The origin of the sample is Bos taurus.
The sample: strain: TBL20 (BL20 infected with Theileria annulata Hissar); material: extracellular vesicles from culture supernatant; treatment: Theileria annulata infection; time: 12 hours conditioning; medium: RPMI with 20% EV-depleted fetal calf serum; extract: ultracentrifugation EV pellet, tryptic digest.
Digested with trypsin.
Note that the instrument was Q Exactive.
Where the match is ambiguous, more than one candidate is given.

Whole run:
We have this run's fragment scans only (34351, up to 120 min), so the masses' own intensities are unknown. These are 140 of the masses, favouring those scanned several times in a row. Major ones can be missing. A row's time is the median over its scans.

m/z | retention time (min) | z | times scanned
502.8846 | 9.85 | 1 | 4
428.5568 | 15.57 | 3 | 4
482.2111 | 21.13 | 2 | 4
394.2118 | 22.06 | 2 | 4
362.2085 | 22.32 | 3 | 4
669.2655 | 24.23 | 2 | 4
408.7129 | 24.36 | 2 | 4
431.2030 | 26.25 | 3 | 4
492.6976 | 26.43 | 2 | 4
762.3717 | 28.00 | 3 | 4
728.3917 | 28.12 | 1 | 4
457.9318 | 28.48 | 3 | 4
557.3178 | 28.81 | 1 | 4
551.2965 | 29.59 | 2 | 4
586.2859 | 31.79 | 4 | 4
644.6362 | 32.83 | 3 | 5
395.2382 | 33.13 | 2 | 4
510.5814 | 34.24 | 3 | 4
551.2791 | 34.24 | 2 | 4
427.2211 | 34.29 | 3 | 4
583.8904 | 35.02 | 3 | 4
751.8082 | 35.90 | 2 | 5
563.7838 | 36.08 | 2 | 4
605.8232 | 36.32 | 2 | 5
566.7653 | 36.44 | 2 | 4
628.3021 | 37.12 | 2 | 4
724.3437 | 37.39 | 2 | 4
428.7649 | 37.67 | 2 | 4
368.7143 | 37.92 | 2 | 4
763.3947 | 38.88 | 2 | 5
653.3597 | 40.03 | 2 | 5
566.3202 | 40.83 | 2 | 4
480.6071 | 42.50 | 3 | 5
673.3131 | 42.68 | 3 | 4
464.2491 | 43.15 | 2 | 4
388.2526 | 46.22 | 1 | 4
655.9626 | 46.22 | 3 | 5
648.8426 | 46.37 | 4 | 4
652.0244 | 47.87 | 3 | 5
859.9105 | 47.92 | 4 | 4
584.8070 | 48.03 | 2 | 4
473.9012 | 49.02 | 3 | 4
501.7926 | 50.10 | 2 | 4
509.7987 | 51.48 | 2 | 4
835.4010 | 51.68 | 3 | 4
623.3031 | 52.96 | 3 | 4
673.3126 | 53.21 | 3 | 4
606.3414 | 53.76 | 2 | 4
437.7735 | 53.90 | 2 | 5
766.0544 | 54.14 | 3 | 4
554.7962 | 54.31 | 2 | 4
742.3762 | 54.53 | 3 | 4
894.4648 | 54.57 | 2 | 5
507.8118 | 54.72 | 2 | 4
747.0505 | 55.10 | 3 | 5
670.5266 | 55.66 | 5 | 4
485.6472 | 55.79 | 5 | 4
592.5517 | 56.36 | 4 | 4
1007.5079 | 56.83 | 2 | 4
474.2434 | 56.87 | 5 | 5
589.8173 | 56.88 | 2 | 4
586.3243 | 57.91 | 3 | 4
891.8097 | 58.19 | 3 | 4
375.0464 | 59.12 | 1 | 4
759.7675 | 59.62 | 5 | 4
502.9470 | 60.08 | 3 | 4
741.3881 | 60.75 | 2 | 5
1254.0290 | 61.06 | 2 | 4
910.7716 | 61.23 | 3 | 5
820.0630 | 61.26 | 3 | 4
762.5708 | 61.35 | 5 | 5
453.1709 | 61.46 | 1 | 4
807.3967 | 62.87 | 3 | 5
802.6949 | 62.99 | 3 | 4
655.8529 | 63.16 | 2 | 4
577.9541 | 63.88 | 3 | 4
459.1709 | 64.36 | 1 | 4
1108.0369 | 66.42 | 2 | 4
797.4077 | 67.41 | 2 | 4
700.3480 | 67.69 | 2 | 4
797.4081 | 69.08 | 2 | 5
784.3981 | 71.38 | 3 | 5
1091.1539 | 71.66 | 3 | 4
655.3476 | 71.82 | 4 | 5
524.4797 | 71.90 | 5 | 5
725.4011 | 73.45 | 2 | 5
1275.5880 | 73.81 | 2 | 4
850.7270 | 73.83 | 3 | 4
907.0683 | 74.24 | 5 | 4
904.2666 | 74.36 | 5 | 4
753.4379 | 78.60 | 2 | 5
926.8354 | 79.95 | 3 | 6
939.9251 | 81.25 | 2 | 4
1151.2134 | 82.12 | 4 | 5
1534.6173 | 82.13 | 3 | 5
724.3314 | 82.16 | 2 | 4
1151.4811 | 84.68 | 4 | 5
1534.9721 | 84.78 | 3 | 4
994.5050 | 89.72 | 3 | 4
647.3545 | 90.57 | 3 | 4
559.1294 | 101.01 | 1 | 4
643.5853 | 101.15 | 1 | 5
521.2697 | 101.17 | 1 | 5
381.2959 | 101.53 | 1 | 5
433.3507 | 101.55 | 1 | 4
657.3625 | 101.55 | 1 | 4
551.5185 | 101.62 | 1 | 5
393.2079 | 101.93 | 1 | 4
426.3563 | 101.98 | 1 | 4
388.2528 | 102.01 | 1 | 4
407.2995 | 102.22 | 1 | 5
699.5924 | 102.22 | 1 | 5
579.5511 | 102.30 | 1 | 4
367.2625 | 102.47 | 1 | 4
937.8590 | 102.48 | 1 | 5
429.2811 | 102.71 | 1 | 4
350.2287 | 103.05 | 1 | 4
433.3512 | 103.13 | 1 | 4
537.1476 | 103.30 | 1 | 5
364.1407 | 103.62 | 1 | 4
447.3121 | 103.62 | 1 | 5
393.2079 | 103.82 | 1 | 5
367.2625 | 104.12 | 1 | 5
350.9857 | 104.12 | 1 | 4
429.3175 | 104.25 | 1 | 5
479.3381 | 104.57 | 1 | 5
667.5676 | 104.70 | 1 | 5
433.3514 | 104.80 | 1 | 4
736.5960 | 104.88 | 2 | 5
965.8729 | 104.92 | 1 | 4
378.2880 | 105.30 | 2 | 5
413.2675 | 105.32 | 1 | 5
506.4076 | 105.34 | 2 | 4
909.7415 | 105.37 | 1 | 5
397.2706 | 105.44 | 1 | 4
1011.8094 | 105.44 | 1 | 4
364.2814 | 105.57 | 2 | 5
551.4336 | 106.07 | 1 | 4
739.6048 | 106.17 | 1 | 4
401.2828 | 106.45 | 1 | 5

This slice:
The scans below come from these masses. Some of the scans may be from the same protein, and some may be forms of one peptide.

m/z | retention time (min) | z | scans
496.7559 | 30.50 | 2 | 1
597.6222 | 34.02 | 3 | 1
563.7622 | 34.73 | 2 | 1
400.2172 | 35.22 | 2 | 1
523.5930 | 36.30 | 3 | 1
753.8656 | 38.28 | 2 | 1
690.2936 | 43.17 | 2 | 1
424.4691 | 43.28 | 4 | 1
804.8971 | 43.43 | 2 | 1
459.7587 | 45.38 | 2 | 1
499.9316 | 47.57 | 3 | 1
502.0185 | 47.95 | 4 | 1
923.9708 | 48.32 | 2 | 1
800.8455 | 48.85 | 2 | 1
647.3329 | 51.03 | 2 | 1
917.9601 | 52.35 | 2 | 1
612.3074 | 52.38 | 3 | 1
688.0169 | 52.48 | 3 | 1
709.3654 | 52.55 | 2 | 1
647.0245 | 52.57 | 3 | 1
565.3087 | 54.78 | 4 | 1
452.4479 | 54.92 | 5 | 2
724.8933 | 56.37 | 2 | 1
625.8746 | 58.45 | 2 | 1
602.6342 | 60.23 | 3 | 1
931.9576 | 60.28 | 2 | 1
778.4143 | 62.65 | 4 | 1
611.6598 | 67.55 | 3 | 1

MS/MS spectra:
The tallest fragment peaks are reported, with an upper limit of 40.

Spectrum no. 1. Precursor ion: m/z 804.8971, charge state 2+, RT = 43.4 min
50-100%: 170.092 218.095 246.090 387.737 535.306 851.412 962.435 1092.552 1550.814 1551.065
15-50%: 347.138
Candidates:
1. NMTGLLQSNDSTTVK (confidence 0.90)
Protein: Dedicator of cytokinesis 10 (DOCK10, E1B7C4)
Peak identities: 535.31 -> y5, 851.41 -> y8, 1092.55 -> y10, 246.09 -> b2, 347.14 -> b3, 962.44 -> y9-17, 218.10 -> a2

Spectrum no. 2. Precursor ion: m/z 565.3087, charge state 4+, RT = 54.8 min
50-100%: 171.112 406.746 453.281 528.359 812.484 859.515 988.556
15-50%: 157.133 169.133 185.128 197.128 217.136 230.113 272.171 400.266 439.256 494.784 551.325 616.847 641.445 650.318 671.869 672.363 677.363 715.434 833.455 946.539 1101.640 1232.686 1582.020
Candidates:
1. AGKPVIC[Carbamidomethyl]ATQMLESMIKKPR (confidence 0.90)
Protein: Pyruvate kinase (PKM2, Q3ZC87)
Peak identities: 272.17 -> y2, 400.27 -> y3, 528.36 -> y4, 641.45 -> y5, 859.52 -> y7, 988.56 -> y8, 494.78 -> y8(2+), 1101.64 -> y9, 551.33 -> y9(2+), 1232.69 -> y10, 616.85 -> y10(2+), 453.28 -> b5, 671.87 -> y11-18(2+), 672.36 -> y11-17(2+), 169.13 -> internal PV-28, 197.13 -> internal PV, 230.11 -> internal TQ

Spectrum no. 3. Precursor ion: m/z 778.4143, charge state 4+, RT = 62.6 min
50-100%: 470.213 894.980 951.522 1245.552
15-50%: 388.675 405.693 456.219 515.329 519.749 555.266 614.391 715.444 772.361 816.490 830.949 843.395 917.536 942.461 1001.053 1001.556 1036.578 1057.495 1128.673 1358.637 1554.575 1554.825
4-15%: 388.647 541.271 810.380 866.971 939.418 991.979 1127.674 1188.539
Candidates: unassigned
Seems to contain ions of: VVIGMDVAASEFYR [z=2] - 772.36 -> y6, 843.40 -> y7, 942.46 -> y8, 1057.50 -> y9, 1188.54 -> y10, 1245.55 -> y11, 1358.64 -> y12

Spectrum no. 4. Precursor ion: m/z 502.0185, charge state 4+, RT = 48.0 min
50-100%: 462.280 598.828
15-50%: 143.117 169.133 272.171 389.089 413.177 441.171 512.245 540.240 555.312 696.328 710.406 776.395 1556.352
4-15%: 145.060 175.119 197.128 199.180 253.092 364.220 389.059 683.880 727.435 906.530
Candidates:
1. STDHVVGISGEPVWLRPR (confidence 0.99)
Protein: CD244 molecule (CD244, A0A3Q1MLQ3)
Peak identities: 175.12 -> y1, 272.17 -> y2, 727.44 -> y5, 364.22 -> y5(2+), 462.28 -> y7(2+), 555.31 -> y9(2+), 598.83 -> y10(2+), 683.88 -> y12(2+), 441.17 -> b4, 540.24 -> b5, 696.33 -> b7, 710.41 -> y5-17, 906.53 -> y7-17, 413.18 -> a4, 512.25 -> a5, 145.06 -> internal SG, 169.13 -> internal PV-28, 197.13 -> internal PV, 253.09 -> internal DH

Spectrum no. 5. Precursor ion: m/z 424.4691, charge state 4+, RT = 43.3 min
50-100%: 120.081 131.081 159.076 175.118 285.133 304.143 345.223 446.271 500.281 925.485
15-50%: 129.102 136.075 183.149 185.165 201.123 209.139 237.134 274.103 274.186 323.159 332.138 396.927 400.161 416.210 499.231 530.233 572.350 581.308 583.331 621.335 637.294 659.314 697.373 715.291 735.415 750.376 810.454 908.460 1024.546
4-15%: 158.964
Candidates:
1. ISADFHVDLNHTAVR (confidence 0.99)
Protein: Dedicator of cytokinesis 10 (DOCK10, E1B7C4)
Peak identities: 175.12 -> y1, 274.19 -> y2, 345.22 -> y3, 446.27 -> y4, 583.33 -> y5, 697.37 -> y6, 810.45 -> y7, 925.49 -> y8, 1024.55 -> y9, 581.31 -> y10(2+), 201.12 -> b2, 908.46 -> y8-17, 274.10 -> internal SAD, 400.16 -> internal DFH, 499.23 -> internal DFHV, 120.08 -> Imm-F

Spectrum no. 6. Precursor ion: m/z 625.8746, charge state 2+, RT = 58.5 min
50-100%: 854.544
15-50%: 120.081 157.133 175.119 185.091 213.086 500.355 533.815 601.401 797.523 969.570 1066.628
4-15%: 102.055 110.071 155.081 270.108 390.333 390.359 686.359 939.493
Candidates:
1. ALPDGPVTIVLR (confidence 0.99)
Protein: Pro-interleukin-16 (IL16, Q0V8R5)
Peak identities: 175.12 -> y1, 500.36 -> y4, 601.40 -> y5, 797.52 -> y7, 854.54 -> y8, 969.57 -> y9, 1066.63 -> y10, 533.82 -> y10(2+), 157.13 -> a2, 155.08 -> internal GP, 185.09 -> internal PD-28, 213.09 -> internal PD, 270.11 -> internal PDG

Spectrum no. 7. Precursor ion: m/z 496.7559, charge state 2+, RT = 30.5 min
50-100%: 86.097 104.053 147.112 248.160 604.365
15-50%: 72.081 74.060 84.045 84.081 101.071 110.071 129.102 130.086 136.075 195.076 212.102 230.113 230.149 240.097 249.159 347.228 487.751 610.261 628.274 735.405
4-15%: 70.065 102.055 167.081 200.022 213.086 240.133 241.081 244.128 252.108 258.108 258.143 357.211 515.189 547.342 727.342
Candidates:
1. QEMGSIVTK (confidence 0.99)
Protein: CD82 antigen (CD82, A0AAA9RU66)
Peak identities: 147.11 -> y1, 248.16 -> y2, 347.23 -> y3, 547.34 -> y5, 604.37 -> y6, 735.41 -> y7, 258.11 -> b2, 129.10 -> y1-18, 130.09 -> y1-17, 230.15 -> y2-18, 240.10 -> b2-18, 241.08 -> b2-17, 515.19 -> b5-18, 628.27 -> b6-18, 727.34 -> b7-18, 101.07 -> a1, 230.11 -> a2, 487.75 -> prec-18(2+), 240.13 -> internal GSI-18, 258.14 -> internal GSI, 357.21 -> internal GSIV, 72.08 -> Imm-V, 74.06 -> Imm-T, 84.05 -> Imm-E-18, 84.08 -> Imm-K-17, 86.10 -> Imm-L/I, 102.06 -> Imm-E, 104.05 -> Imm-M

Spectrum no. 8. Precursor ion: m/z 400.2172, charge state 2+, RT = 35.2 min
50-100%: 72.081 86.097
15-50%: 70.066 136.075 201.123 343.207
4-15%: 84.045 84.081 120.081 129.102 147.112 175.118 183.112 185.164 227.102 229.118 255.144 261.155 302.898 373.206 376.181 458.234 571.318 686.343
Candidates:
1. LDIDAPR (confidence 0.99)
Protein: SEC14-like protein 1 (SEC14L1, A0A3Q1LUY5)
Peak identities: 175.12 -> y1, 343.21 -> y3, 458.23 -> y4, 571.32 -> y5, 686.34 -> y6, 229.12 -> b2, 255.14 -> y2-17, 201.12 -> a2, 70.07 -> Imm-P, 86.10 -> Imm-L/I

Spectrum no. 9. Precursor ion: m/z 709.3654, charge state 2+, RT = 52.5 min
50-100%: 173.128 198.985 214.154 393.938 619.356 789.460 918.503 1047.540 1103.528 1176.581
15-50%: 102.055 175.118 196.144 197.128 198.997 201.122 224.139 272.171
Candidates:
1. QLEEEGITFVPR (confidence 0.99)
Protein: SEC14-like protein 1 (SEC14L1, A0A3Q1LUY5)
Peak identities: 175.12 -> y1, 272.17 -> y2, 619.36 -> y5, 789.46 -> y7, 918.50 -> y8, 1047.54 -> y9, 1176.58 -> y10, 224.14 -> b2-18, 214.15 -> a2, 197.13 -> internal VP, 102.06 -> Imm-E

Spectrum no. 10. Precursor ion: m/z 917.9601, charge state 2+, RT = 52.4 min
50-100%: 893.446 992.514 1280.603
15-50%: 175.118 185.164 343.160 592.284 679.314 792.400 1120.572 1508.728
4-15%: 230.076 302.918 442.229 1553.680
Candidates:
1. VLDGGIC[Carbamidomethyl]QVTLSC[Carbamidomethyl]SVAR (confidence 0.99)
Protein: CD244 molecule (CD244, A0A3Q1MLQ3)
Peak identities: 175.12 -> y1, 592.28 -> y5, 679.31 -> y6, 792.40 -> y7, 893.45 -> y8, 992.51 -> y9, 1120.57 -> y10, 1280.60 -> y11, 442.23 -> b5, 185.16 -> a2, 230.08 -> internal DGG, 343.16 -> internal LDGG

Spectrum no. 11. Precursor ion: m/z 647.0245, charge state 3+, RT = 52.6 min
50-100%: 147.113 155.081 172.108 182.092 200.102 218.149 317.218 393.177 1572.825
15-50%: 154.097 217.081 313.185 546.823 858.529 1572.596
Candidates:
1. QAIFSVSNPHSEIVLVAK (confidence 0.90)
Protein: Dedicator of cytokinesis 10 (DOCK10, E1B7C4)
Peak identities: 147.11 -> y1, 218.15 -> y2, 317.22 -> y3, 858.53 -> y8, 546.82 -> y10(2+), 200.10 -> b2, 313.19 -> b3, 182.09 -> b2-18, 172.11 -> a2, 217.08 -> internal SE

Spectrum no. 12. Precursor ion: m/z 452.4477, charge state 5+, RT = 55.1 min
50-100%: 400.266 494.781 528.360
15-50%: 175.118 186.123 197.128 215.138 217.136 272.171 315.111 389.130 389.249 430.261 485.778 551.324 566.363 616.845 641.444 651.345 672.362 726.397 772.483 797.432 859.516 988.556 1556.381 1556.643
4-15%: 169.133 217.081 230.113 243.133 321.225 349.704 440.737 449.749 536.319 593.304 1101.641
The same neutral mass as scan 2, at another charge and at about the same time. The peaks in common include scan 2's y4, y5, y7, y8, y8(2+), y9, y9(2+) and y10(2+).
Candidates:
1. AGKPVIC[Carbamidomethyl]ATQMLESMIKKPR (confidence 0.99)
Protein: Pyruvate kinase (PKM2, Q3ZC87)
Peak identities: 175.12 -> y1, 272.17 -> y2, 400.27 -> y3, 528.36 -> y4, 641.44 -> y5, 321.23 -> y5(2+), 772.48 -> y6, 859.52 -> y7, 430.26 -> y7(2+), 988.56 -> y8, 494.78 -> y8(2+), 1101.64 -> y9, 551.32 -> y9(2+), 616.85 -> y10(2+), 566.36 -> b6, 726.40 -> b7, 797.43 -> b8, 485.78 -> y8-18(2+), 672.36 -> y11-17(2+), 440.74 -> b9-18(2+), 169.13 -> internal PV-28, 186.12 -> internal GK, 197.13 -> internal PV, 215.14 -> internal LE-28, 217.08 -> internal ES, 230.11 -> internal TQ, 243.13 -> internal LE

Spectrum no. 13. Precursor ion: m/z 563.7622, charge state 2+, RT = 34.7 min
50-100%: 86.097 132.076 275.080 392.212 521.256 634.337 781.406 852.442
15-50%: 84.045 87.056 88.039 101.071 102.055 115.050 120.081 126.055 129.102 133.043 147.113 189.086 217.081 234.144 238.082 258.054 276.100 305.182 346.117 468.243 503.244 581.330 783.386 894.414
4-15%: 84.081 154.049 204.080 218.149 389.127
Candidates:
1. NC[Carbamidomethyl]AFLESSAK (confidence 0.99)
Protein: Ras-related protein Rap-1A (RAP1A, P62833) (or a close relative)
Peak identities: 147.11 -> y1, 218.15 -> y2, 305.18 -> y3, 392.21 -> y4, 521.26 -> y5, 634.34 -> y6, 781.41 -> y7, 852.44 -> y8, 275.08 -> b2, 346.12 -> b3, 129.10 -> y1-18, 503.24 -> y5-18, 258.05 -> b2-17, 87.06 -> a1, 189.09 -> internal ES-28, 217.08 -> internal ES, 84.05 -> Imm-E-18, 84.08 -> Imm-K-17, 86.10 -> Imm-L/I, 102.06 -> Imm-E, 120.08 -> Imm-F, 133.04 -> Imm-C(cam)

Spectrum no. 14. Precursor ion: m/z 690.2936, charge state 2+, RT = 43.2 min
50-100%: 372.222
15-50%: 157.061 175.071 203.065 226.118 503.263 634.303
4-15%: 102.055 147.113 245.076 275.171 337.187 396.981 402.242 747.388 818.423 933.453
Candidates:
1. SDEDDALMMPQK (confidence 0.99)
Protein: CD82 antigen (CD82, A0AAA9RU66)
Peak identities: 147.11 -> y1, 275.17 -> y2, 372.22 -> y3, 503.26 -> y4, 634.30 -> y5, 747.39 -> y6, 818.42 -> y7, 933.45 -> y8, 203.07 -> b2, 175.07 -> a2, 226.12 -> internal PQ, 245.08 -> internal DE, 102.06 -> Imm-E

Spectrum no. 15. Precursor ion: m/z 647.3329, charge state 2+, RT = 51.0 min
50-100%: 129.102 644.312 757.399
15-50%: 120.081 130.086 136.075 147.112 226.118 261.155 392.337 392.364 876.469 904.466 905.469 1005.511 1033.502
Candidates:
1. FLQPTWPYNK (confidence 0.90)
Protein: Vacuolar protein sorting 13 homolog B (VPS13B, A0A3Q1MEI1)
Peak identities: 147.11 -> y1, 905.47 -> y7, 261.16 -> b2, 1033.50 -> b8, 129.10 -> y1-18, 130.09 -> y1-17, 120.08 -> Imm-F, 136.08 -> Imm-Y

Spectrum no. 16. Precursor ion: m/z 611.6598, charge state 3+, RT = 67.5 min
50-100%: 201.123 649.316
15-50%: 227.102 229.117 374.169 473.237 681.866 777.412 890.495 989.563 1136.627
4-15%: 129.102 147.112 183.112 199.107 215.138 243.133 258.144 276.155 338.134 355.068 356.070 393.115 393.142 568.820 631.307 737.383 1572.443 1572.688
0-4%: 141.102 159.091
Candidates:
1. DLLEPEFVIKPFEEK (confidence 0.99)
Protein: Dedicator of cytokinesis 10 (DOCK10, E1B7C4)
Peak identities: 147.11 -> y1, 276.16 -> y2, 649.32 -> y5, 777.41 -> y6, 890.50 -> y7, 989.56 -> y8, 1136.63 -> y9, 568.82 -> y9(2+), 681.87 -> y11(2+), 229.12 -> b2, 129.10 -> y1-18, 258.14 -> y2-18, 631.31 -> y5-18, 737.38 -> y12-18(2+), 201.12 -> a2, 199.11 -> internal EP-28, 215.14 -> internal LE-28, 227.10 -> internal EP, 243.13 -> internal LE, 374.17 -> internal PEF, 473.24 -> internal PEFV

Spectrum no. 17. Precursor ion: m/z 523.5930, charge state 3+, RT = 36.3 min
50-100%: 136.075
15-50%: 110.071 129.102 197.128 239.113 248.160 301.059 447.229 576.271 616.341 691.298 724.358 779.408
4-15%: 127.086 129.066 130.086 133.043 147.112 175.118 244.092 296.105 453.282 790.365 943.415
Candidates:
1. KGPGLYYVDENGTR (confidence 0.99)
Protein: Proteasome subunit beta type-8 (PSMB8, Q3T112)
Peak identities: 175.12 -> y1, 447.23 -> y4, 576.27 -> y5, 691.30 -> y6, 790.37 -> y7, 453.28 -> b5, 616.34 -> b6, 779.41 -> b7, 244.09 -> internal EN, 136.08 -> Imm-Y

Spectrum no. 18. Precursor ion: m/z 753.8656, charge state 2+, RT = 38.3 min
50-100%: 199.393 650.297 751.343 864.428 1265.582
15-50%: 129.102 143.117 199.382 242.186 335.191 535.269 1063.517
Candidates:
1. AGISDAQLTDAETSK (confidence 0.99)
Protein: Actin nucleation-promoting factor WAS (WAS, A0AAA9SG65)
Peak identities: 335.19 -> y3, 535.27 -> y5, 650.30 -> y6, 751.34 -> y7, 864.43 -> y8, 1063.52 -> y10, 1265.58 -> y12, 129.10 -> y1-18

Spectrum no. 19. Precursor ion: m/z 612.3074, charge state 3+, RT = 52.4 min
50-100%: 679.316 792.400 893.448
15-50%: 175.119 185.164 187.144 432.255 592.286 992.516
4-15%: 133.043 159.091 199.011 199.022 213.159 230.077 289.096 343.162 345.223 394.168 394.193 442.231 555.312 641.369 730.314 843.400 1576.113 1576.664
The same neutral mass as scan 10, in a different charge state and at about the same time. The peaks in common include that scan's b5, y1, y5, y6, y7, y8 and y9.
Candidates:
1. VLDGGIC[Carbamidomethyl]QVTLSC[Carbamidomethyl]SVAR (confidence 0.99)
Protein: CD244 molecule (CD244, A0A3Q1MLQ3)
Peak identities: 175.12 -> y1, 345.22 -> y3, 432.26 -> y4, 592.29 -> y5, 679.32 -> y6, 792.40 -> y7, 893.45 -> y8, 992.52 -> y9, 213.16 -> b2, 442.23 -> b5, 555.31 -> b6, 843.40 -> b8, 185.16 -> a2, 230.08 -> internal DGG, 289.10 -> internal C[Carbamidomethyl]Q, 343.16 -> internal LDGG, 133.04 -> Imm-C(cam)

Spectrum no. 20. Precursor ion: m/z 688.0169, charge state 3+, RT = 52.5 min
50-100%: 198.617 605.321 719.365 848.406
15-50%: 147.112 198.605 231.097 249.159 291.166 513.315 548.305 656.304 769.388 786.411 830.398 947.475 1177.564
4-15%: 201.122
Candidates:
1. QKGPDFLVTEVENGGSLGSK (confidence 0.90)
Protein: Pyruvate kinase (PKM2, Q3ZC87)
Peak identities: 147.11 -> y1, 291.17 -> y3, 548.31 -> y6, 605.32 -> y7, 719.37 -> y8, 848.41 -> y9, 947.48 -> y10, 1177.56 -> y12, 786.41 -> b7, 830.40 -> y9-18, 656.30 -> b6-17, 769.39 -> b7-17, 201.12 -> internal VT, 231.10 -> internal TE

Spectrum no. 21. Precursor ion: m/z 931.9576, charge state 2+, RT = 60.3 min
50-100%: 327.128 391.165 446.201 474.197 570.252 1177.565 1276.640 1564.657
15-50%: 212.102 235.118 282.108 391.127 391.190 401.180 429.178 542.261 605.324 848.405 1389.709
Candidates:
1. [Carbamidomethyl]-GPDFLVTEVENGGSLGSK (confidence 0.30)
Protein: Pyruvate kinase (PKM2, Q3ZC87), if the peptide is right
Peak identities: 605.32 -> y7, 848.41 -> y9, 1177.57 -> y12, 1276.64 -> y13, 1389.71 -> y14, 212.10 -> b2, 327.13 -> b3, 474.20 -> b4, 446.20 -> a4

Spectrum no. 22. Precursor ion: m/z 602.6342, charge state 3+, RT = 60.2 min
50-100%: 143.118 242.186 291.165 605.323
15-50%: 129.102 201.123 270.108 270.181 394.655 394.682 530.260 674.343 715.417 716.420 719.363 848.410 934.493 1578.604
Relative to scan 20, this peptide measures about 256.15 Da lighter. Recurring here: scan 20's y3, y7, y8 and y9. Moved by the same mass: scan 20's b7 to 530.26 (b5 here).
Candidates:
1. GPDFLVTEVENGGSLGSK (confidence 0.90)
Protein: Pyruvate kinase (PKM2, Q3ZC87)
Peak identities: 291.17 -> y3, 605.32 -> y7, 719.36 -> y8, 848.41 -> y9, 270.11 -> b3, 530.26 -> b5, 129.10 -> y1-18

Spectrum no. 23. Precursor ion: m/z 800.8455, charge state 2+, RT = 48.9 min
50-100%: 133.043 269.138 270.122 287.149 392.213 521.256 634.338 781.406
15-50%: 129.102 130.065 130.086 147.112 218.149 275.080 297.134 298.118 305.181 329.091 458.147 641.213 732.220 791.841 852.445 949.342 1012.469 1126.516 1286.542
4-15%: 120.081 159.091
Compared with scan 13, this peptide measures about 474.17 Da heavier. Recurring here: scan 13's y1, y2, y3, y4, y5, y6, y7 and y8.
Candidates:
1. QWC[Carbamidomethyl]NC[Carbamidomethyl]AFLESSAK (confidence 0.99)
Protein: Ras-related protein Rap-1A (RAP1A, P62833)
Peak identities: 147.11 -> y1, 218.15 -> y2, 305.18 -> y3, 392.21 -> y4, 521.26 -> y5, 634.34 -> y6, 781.41 -> y7, 852.45 -> y8, 1012.47 -> y9, 1126.52 -> y10, 1286.54 -> y11, 129.10 -> y1-18, 130.09 -> y1-17, 297.13 -> b2-18, 298.12 -> b2-17, 458.15 -> b3-17, 732.22 -> b5-17, 949.34 -> b7-18, 287.15 -> a2, 791.84 -> prec-18(2+), 275.08 -> internal C[Carbamidomethyl]N, 120.08 -> Imm-F, 133.04 -> Imm-C(cam), 159.09 -> Imm-W

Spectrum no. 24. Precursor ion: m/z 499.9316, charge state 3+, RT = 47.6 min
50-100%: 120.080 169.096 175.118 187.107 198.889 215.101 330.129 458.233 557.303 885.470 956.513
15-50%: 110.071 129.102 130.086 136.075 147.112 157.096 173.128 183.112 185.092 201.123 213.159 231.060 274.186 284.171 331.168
Candidates:
1. VDDVLASLQVSSHK (confidence 0.99)
Protein: SEC14-like protein 1 (SEC14L1, A0A3Q1LUY5)
Peak identities: 147.11 -> y1, 284.17 -> y2, 458.23 -> y4, 557.30 -> y5, 885.47 -> y8, 956.51 -> y9, 215.10 -> b2, 330.13 -> b3, 129.10 -> y1-18, 130.09 -> y1-17, 187.11 -> a2, 173.13 -> internal SL-28, 183.11 -> internal SL-18, 201.12 -> internal SL, 213.16 -> internal VL, 231.06 -> internal DD, 110.07 -> Imm-H

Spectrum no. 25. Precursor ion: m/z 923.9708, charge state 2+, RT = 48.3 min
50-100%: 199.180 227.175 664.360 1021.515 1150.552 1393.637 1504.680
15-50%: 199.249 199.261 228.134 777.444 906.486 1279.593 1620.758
Candidates:
1. ILVQNEEDEISTTVTR (confidence 0.99)
Protein: Dedicator of cytokinesis 10 (DOCK10, E1B7C4)
Peak identities: 664.36 -> y6, 777.44 -> y7, 906.49 -> y8, 1021.52 -> y9, 1150.55 -> y10, 1279.59 -> y11, 1393.64 -> y12, 1620.76 -> y14, 227.18 -> b2, 1504.68 -> y13-17, 199.18 -> a2, 228.13 -> internal VQ

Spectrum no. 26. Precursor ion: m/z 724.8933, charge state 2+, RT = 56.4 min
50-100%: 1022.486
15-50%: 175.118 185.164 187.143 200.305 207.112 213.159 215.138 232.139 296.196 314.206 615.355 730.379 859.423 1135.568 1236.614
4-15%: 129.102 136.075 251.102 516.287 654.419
Candidates:
1. VLTIYEDVNNLR (confidence 0.90)
Protein: CD244 molecule (CD244, A0A3Q1MLQ3)
Peak identities: 175.12 -> y1, 516.29 -> y4, 615.36 -> y5, 730.38 -> y6, 859.42 -> y7, 1022.49 -> y8, 1135.57 -> y9, 1236.61 -> y10, 213.16 -> b2, 314.21 -> b3, 296.20 -> b3-18, 185.16 -> a2, 187.14 -> internal LT-28, 215.14 -> internal LT, 136.08 -> Imm-Y

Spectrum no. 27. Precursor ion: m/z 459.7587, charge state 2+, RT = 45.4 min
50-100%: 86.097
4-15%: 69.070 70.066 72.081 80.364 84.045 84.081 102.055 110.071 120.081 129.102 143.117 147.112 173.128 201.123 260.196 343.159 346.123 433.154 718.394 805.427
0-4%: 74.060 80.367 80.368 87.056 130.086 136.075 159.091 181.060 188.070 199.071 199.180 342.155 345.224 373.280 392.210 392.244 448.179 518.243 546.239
Candidates:
1. ISTEDLLK (confidence 0.98)
Protein: Dedicator of cytokinesis 10 (DOCK10, E1B7C4)
Peak identities: 147.11 -> y1, 260.20 -> y2, 373.28 -> y3, 718.39 -> y6, 805.43 -> y7, 201.12 -> b2, 546.24 -> b5, 129.10 -> y1-18, 130.09 -> y1-17, 173.13 -> a2, 518.24 -> a5, 346.12 -> internal TED, 433.15 -> internal STED, 74.06 -> Imm-T, 84.05 -> Imm-E-18, 84.08 -> Imm-K-17, 86.10 -> Imm-L/I, 102.06 -> Imm-E

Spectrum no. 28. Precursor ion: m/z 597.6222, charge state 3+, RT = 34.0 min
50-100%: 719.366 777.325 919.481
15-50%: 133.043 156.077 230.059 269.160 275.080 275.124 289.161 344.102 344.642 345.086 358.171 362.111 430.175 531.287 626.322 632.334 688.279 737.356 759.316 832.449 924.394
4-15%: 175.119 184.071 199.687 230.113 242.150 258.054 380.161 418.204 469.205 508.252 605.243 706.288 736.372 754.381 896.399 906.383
Candidates:
1. HHSDAGTAFIQTQQLH (confidence 0.99)
Protein: Pyruvate kinase (PKM2, Q3ZC87)
Peak identities: 156.08 -> y1, 269.16 -> y2, 626.32 -> y5, 754.38 -> y6, 275.12 -> b2, 605.24 -> b6, 706.29 -> b7, 777.33 -> b8, 924.39 -> b9, 508.25 -> y4-17, 736.37 -> y6-18, 737.36 -> y6-17, 688.28 -> b7-18, 344.64 -> b7-18(2+), 759.32 -> b8-18, 380.16 -> b8-18(2+), 906.38 -> b9-18, 896.40 -> a9, 230.11 -> internal QT, 242.15 -> internal IQ, 358.17 -> internal QTQ

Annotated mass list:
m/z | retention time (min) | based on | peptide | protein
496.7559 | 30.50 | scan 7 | QEMGSIVTK | CD82
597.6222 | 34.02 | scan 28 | HHSDAGTAFIQTQQLH | PKM2
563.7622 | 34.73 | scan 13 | NC[Carbamidomethyl]AFLESSAK | RAP1A (or a close relative)
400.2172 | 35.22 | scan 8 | LDIDAPR | SEC14L1
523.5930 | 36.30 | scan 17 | KGPGLYYVDENGTR | PSMB8
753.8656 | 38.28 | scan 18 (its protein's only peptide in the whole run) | AGISDAQLTDAETSK | WAS (rests on one peptide)
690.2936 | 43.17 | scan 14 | SDEDDALMMPQK | CD82
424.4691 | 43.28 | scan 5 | ISADFHVDLNHTAVR | DOCK10
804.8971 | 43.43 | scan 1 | NMTGLLQSNDSTTVK | DOCK10
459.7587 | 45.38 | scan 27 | ISTEDLLK | DOCK10
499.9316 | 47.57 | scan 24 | VDDVLASLQVSSHK | SEC14L1
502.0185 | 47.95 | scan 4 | STDHVVGISGEPVWLRPR | CD244
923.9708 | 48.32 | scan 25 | ILVQNEEDEISTTVTR | DOCK10
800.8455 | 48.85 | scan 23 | QWC[Carbamidomethyl]NC[Carbamidomethyl]AFLESSAK | RAP1A
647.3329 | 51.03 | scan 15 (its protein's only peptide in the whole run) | FLQPTWPYNK | VPS13B (rests on one peptide)
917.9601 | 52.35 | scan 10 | VLDGGIC[Carbamidomethyl]QVTLSC[Carbamidomethyl]SVAR | CD244
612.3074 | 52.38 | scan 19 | VLDGGIC[Carbamidomethyl]QVTLSC[Carbamidomethyl]SVAR | CD244
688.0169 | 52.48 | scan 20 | QKGPDFLVTEVENGGSLGSK | PKM2
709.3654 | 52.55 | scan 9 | QLEEEGITFVPR | SEC14L1
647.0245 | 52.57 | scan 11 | QAIFSVSNPHSEIVLVAK | DOCK10
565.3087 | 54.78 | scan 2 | AGKPVIC[Carbamidomethyl]ATQMLESMIKKPR | PKM2
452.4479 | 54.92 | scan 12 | AGKPVIC[Carbamidomethyl]ATQMLESMIKKPR | PKM2
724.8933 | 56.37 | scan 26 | VLTIYEDVNNLR | CD244
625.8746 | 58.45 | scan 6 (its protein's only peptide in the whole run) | ALPDGPVTIVLR | IL16 (rests on one peptide)
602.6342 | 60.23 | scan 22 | GPDFLVTEVENGGSLGSK | PKM2
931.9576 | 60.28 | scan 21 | [Carbamidomethyl]-GPDFLVTEVENGGSLGSK (only a guess) | PKM2, if the peptide is right
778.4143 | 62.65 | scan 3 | no label | -
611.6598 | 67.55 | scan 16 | DLLEPEFVIKPFEEK | DOCK10

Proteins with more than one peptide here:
- Scans 1, 5, 11, 16, 25 and 27: 6 peptides of Dedicator of cytokinesis 10 (DOCK10, E1B7C4). These scans cover residues 388-402, 451-465, 506-523, 602-609, 925-940 and 983-997 of its 2199 residues.
- Scans 2, 12, 20, 22 and 28: 4 peptides of Pyruvate kinase (PKM2, Q3ZC87). These scans cover residues 38-53, 221-240 and 354-373 of its 565 residues. Scan 21 may belong here too.
- Scans 4, 10, 19 and 26: 3 peptides of CD244 molecule (CD244, A0A3Q1MLQ3). These scans cover residues 22-39, 152-168 and 272-283 of its 373 residues.
- Scans 7 and 14: 2 peptides of CD82 antigen (CD82, A0AAA9RU66). These scans cover residues 231-239 and 295-306 of its 384 residues.
- Scans 8, 9 and 24: 3 peptides of SEC14-like protein 1 (SEC14L1, A0A3Q1LUY5). These scans cover residues 61-67, 169-180 and 652-665 of its 719 residues.
- Scans 13 and 23: 2 peptides of Ras-related protein Rap-1A (RAP1A, P62833). These scans cover residues 137-149 of its 184 residues. 1 of the peptides could also come from a close relative.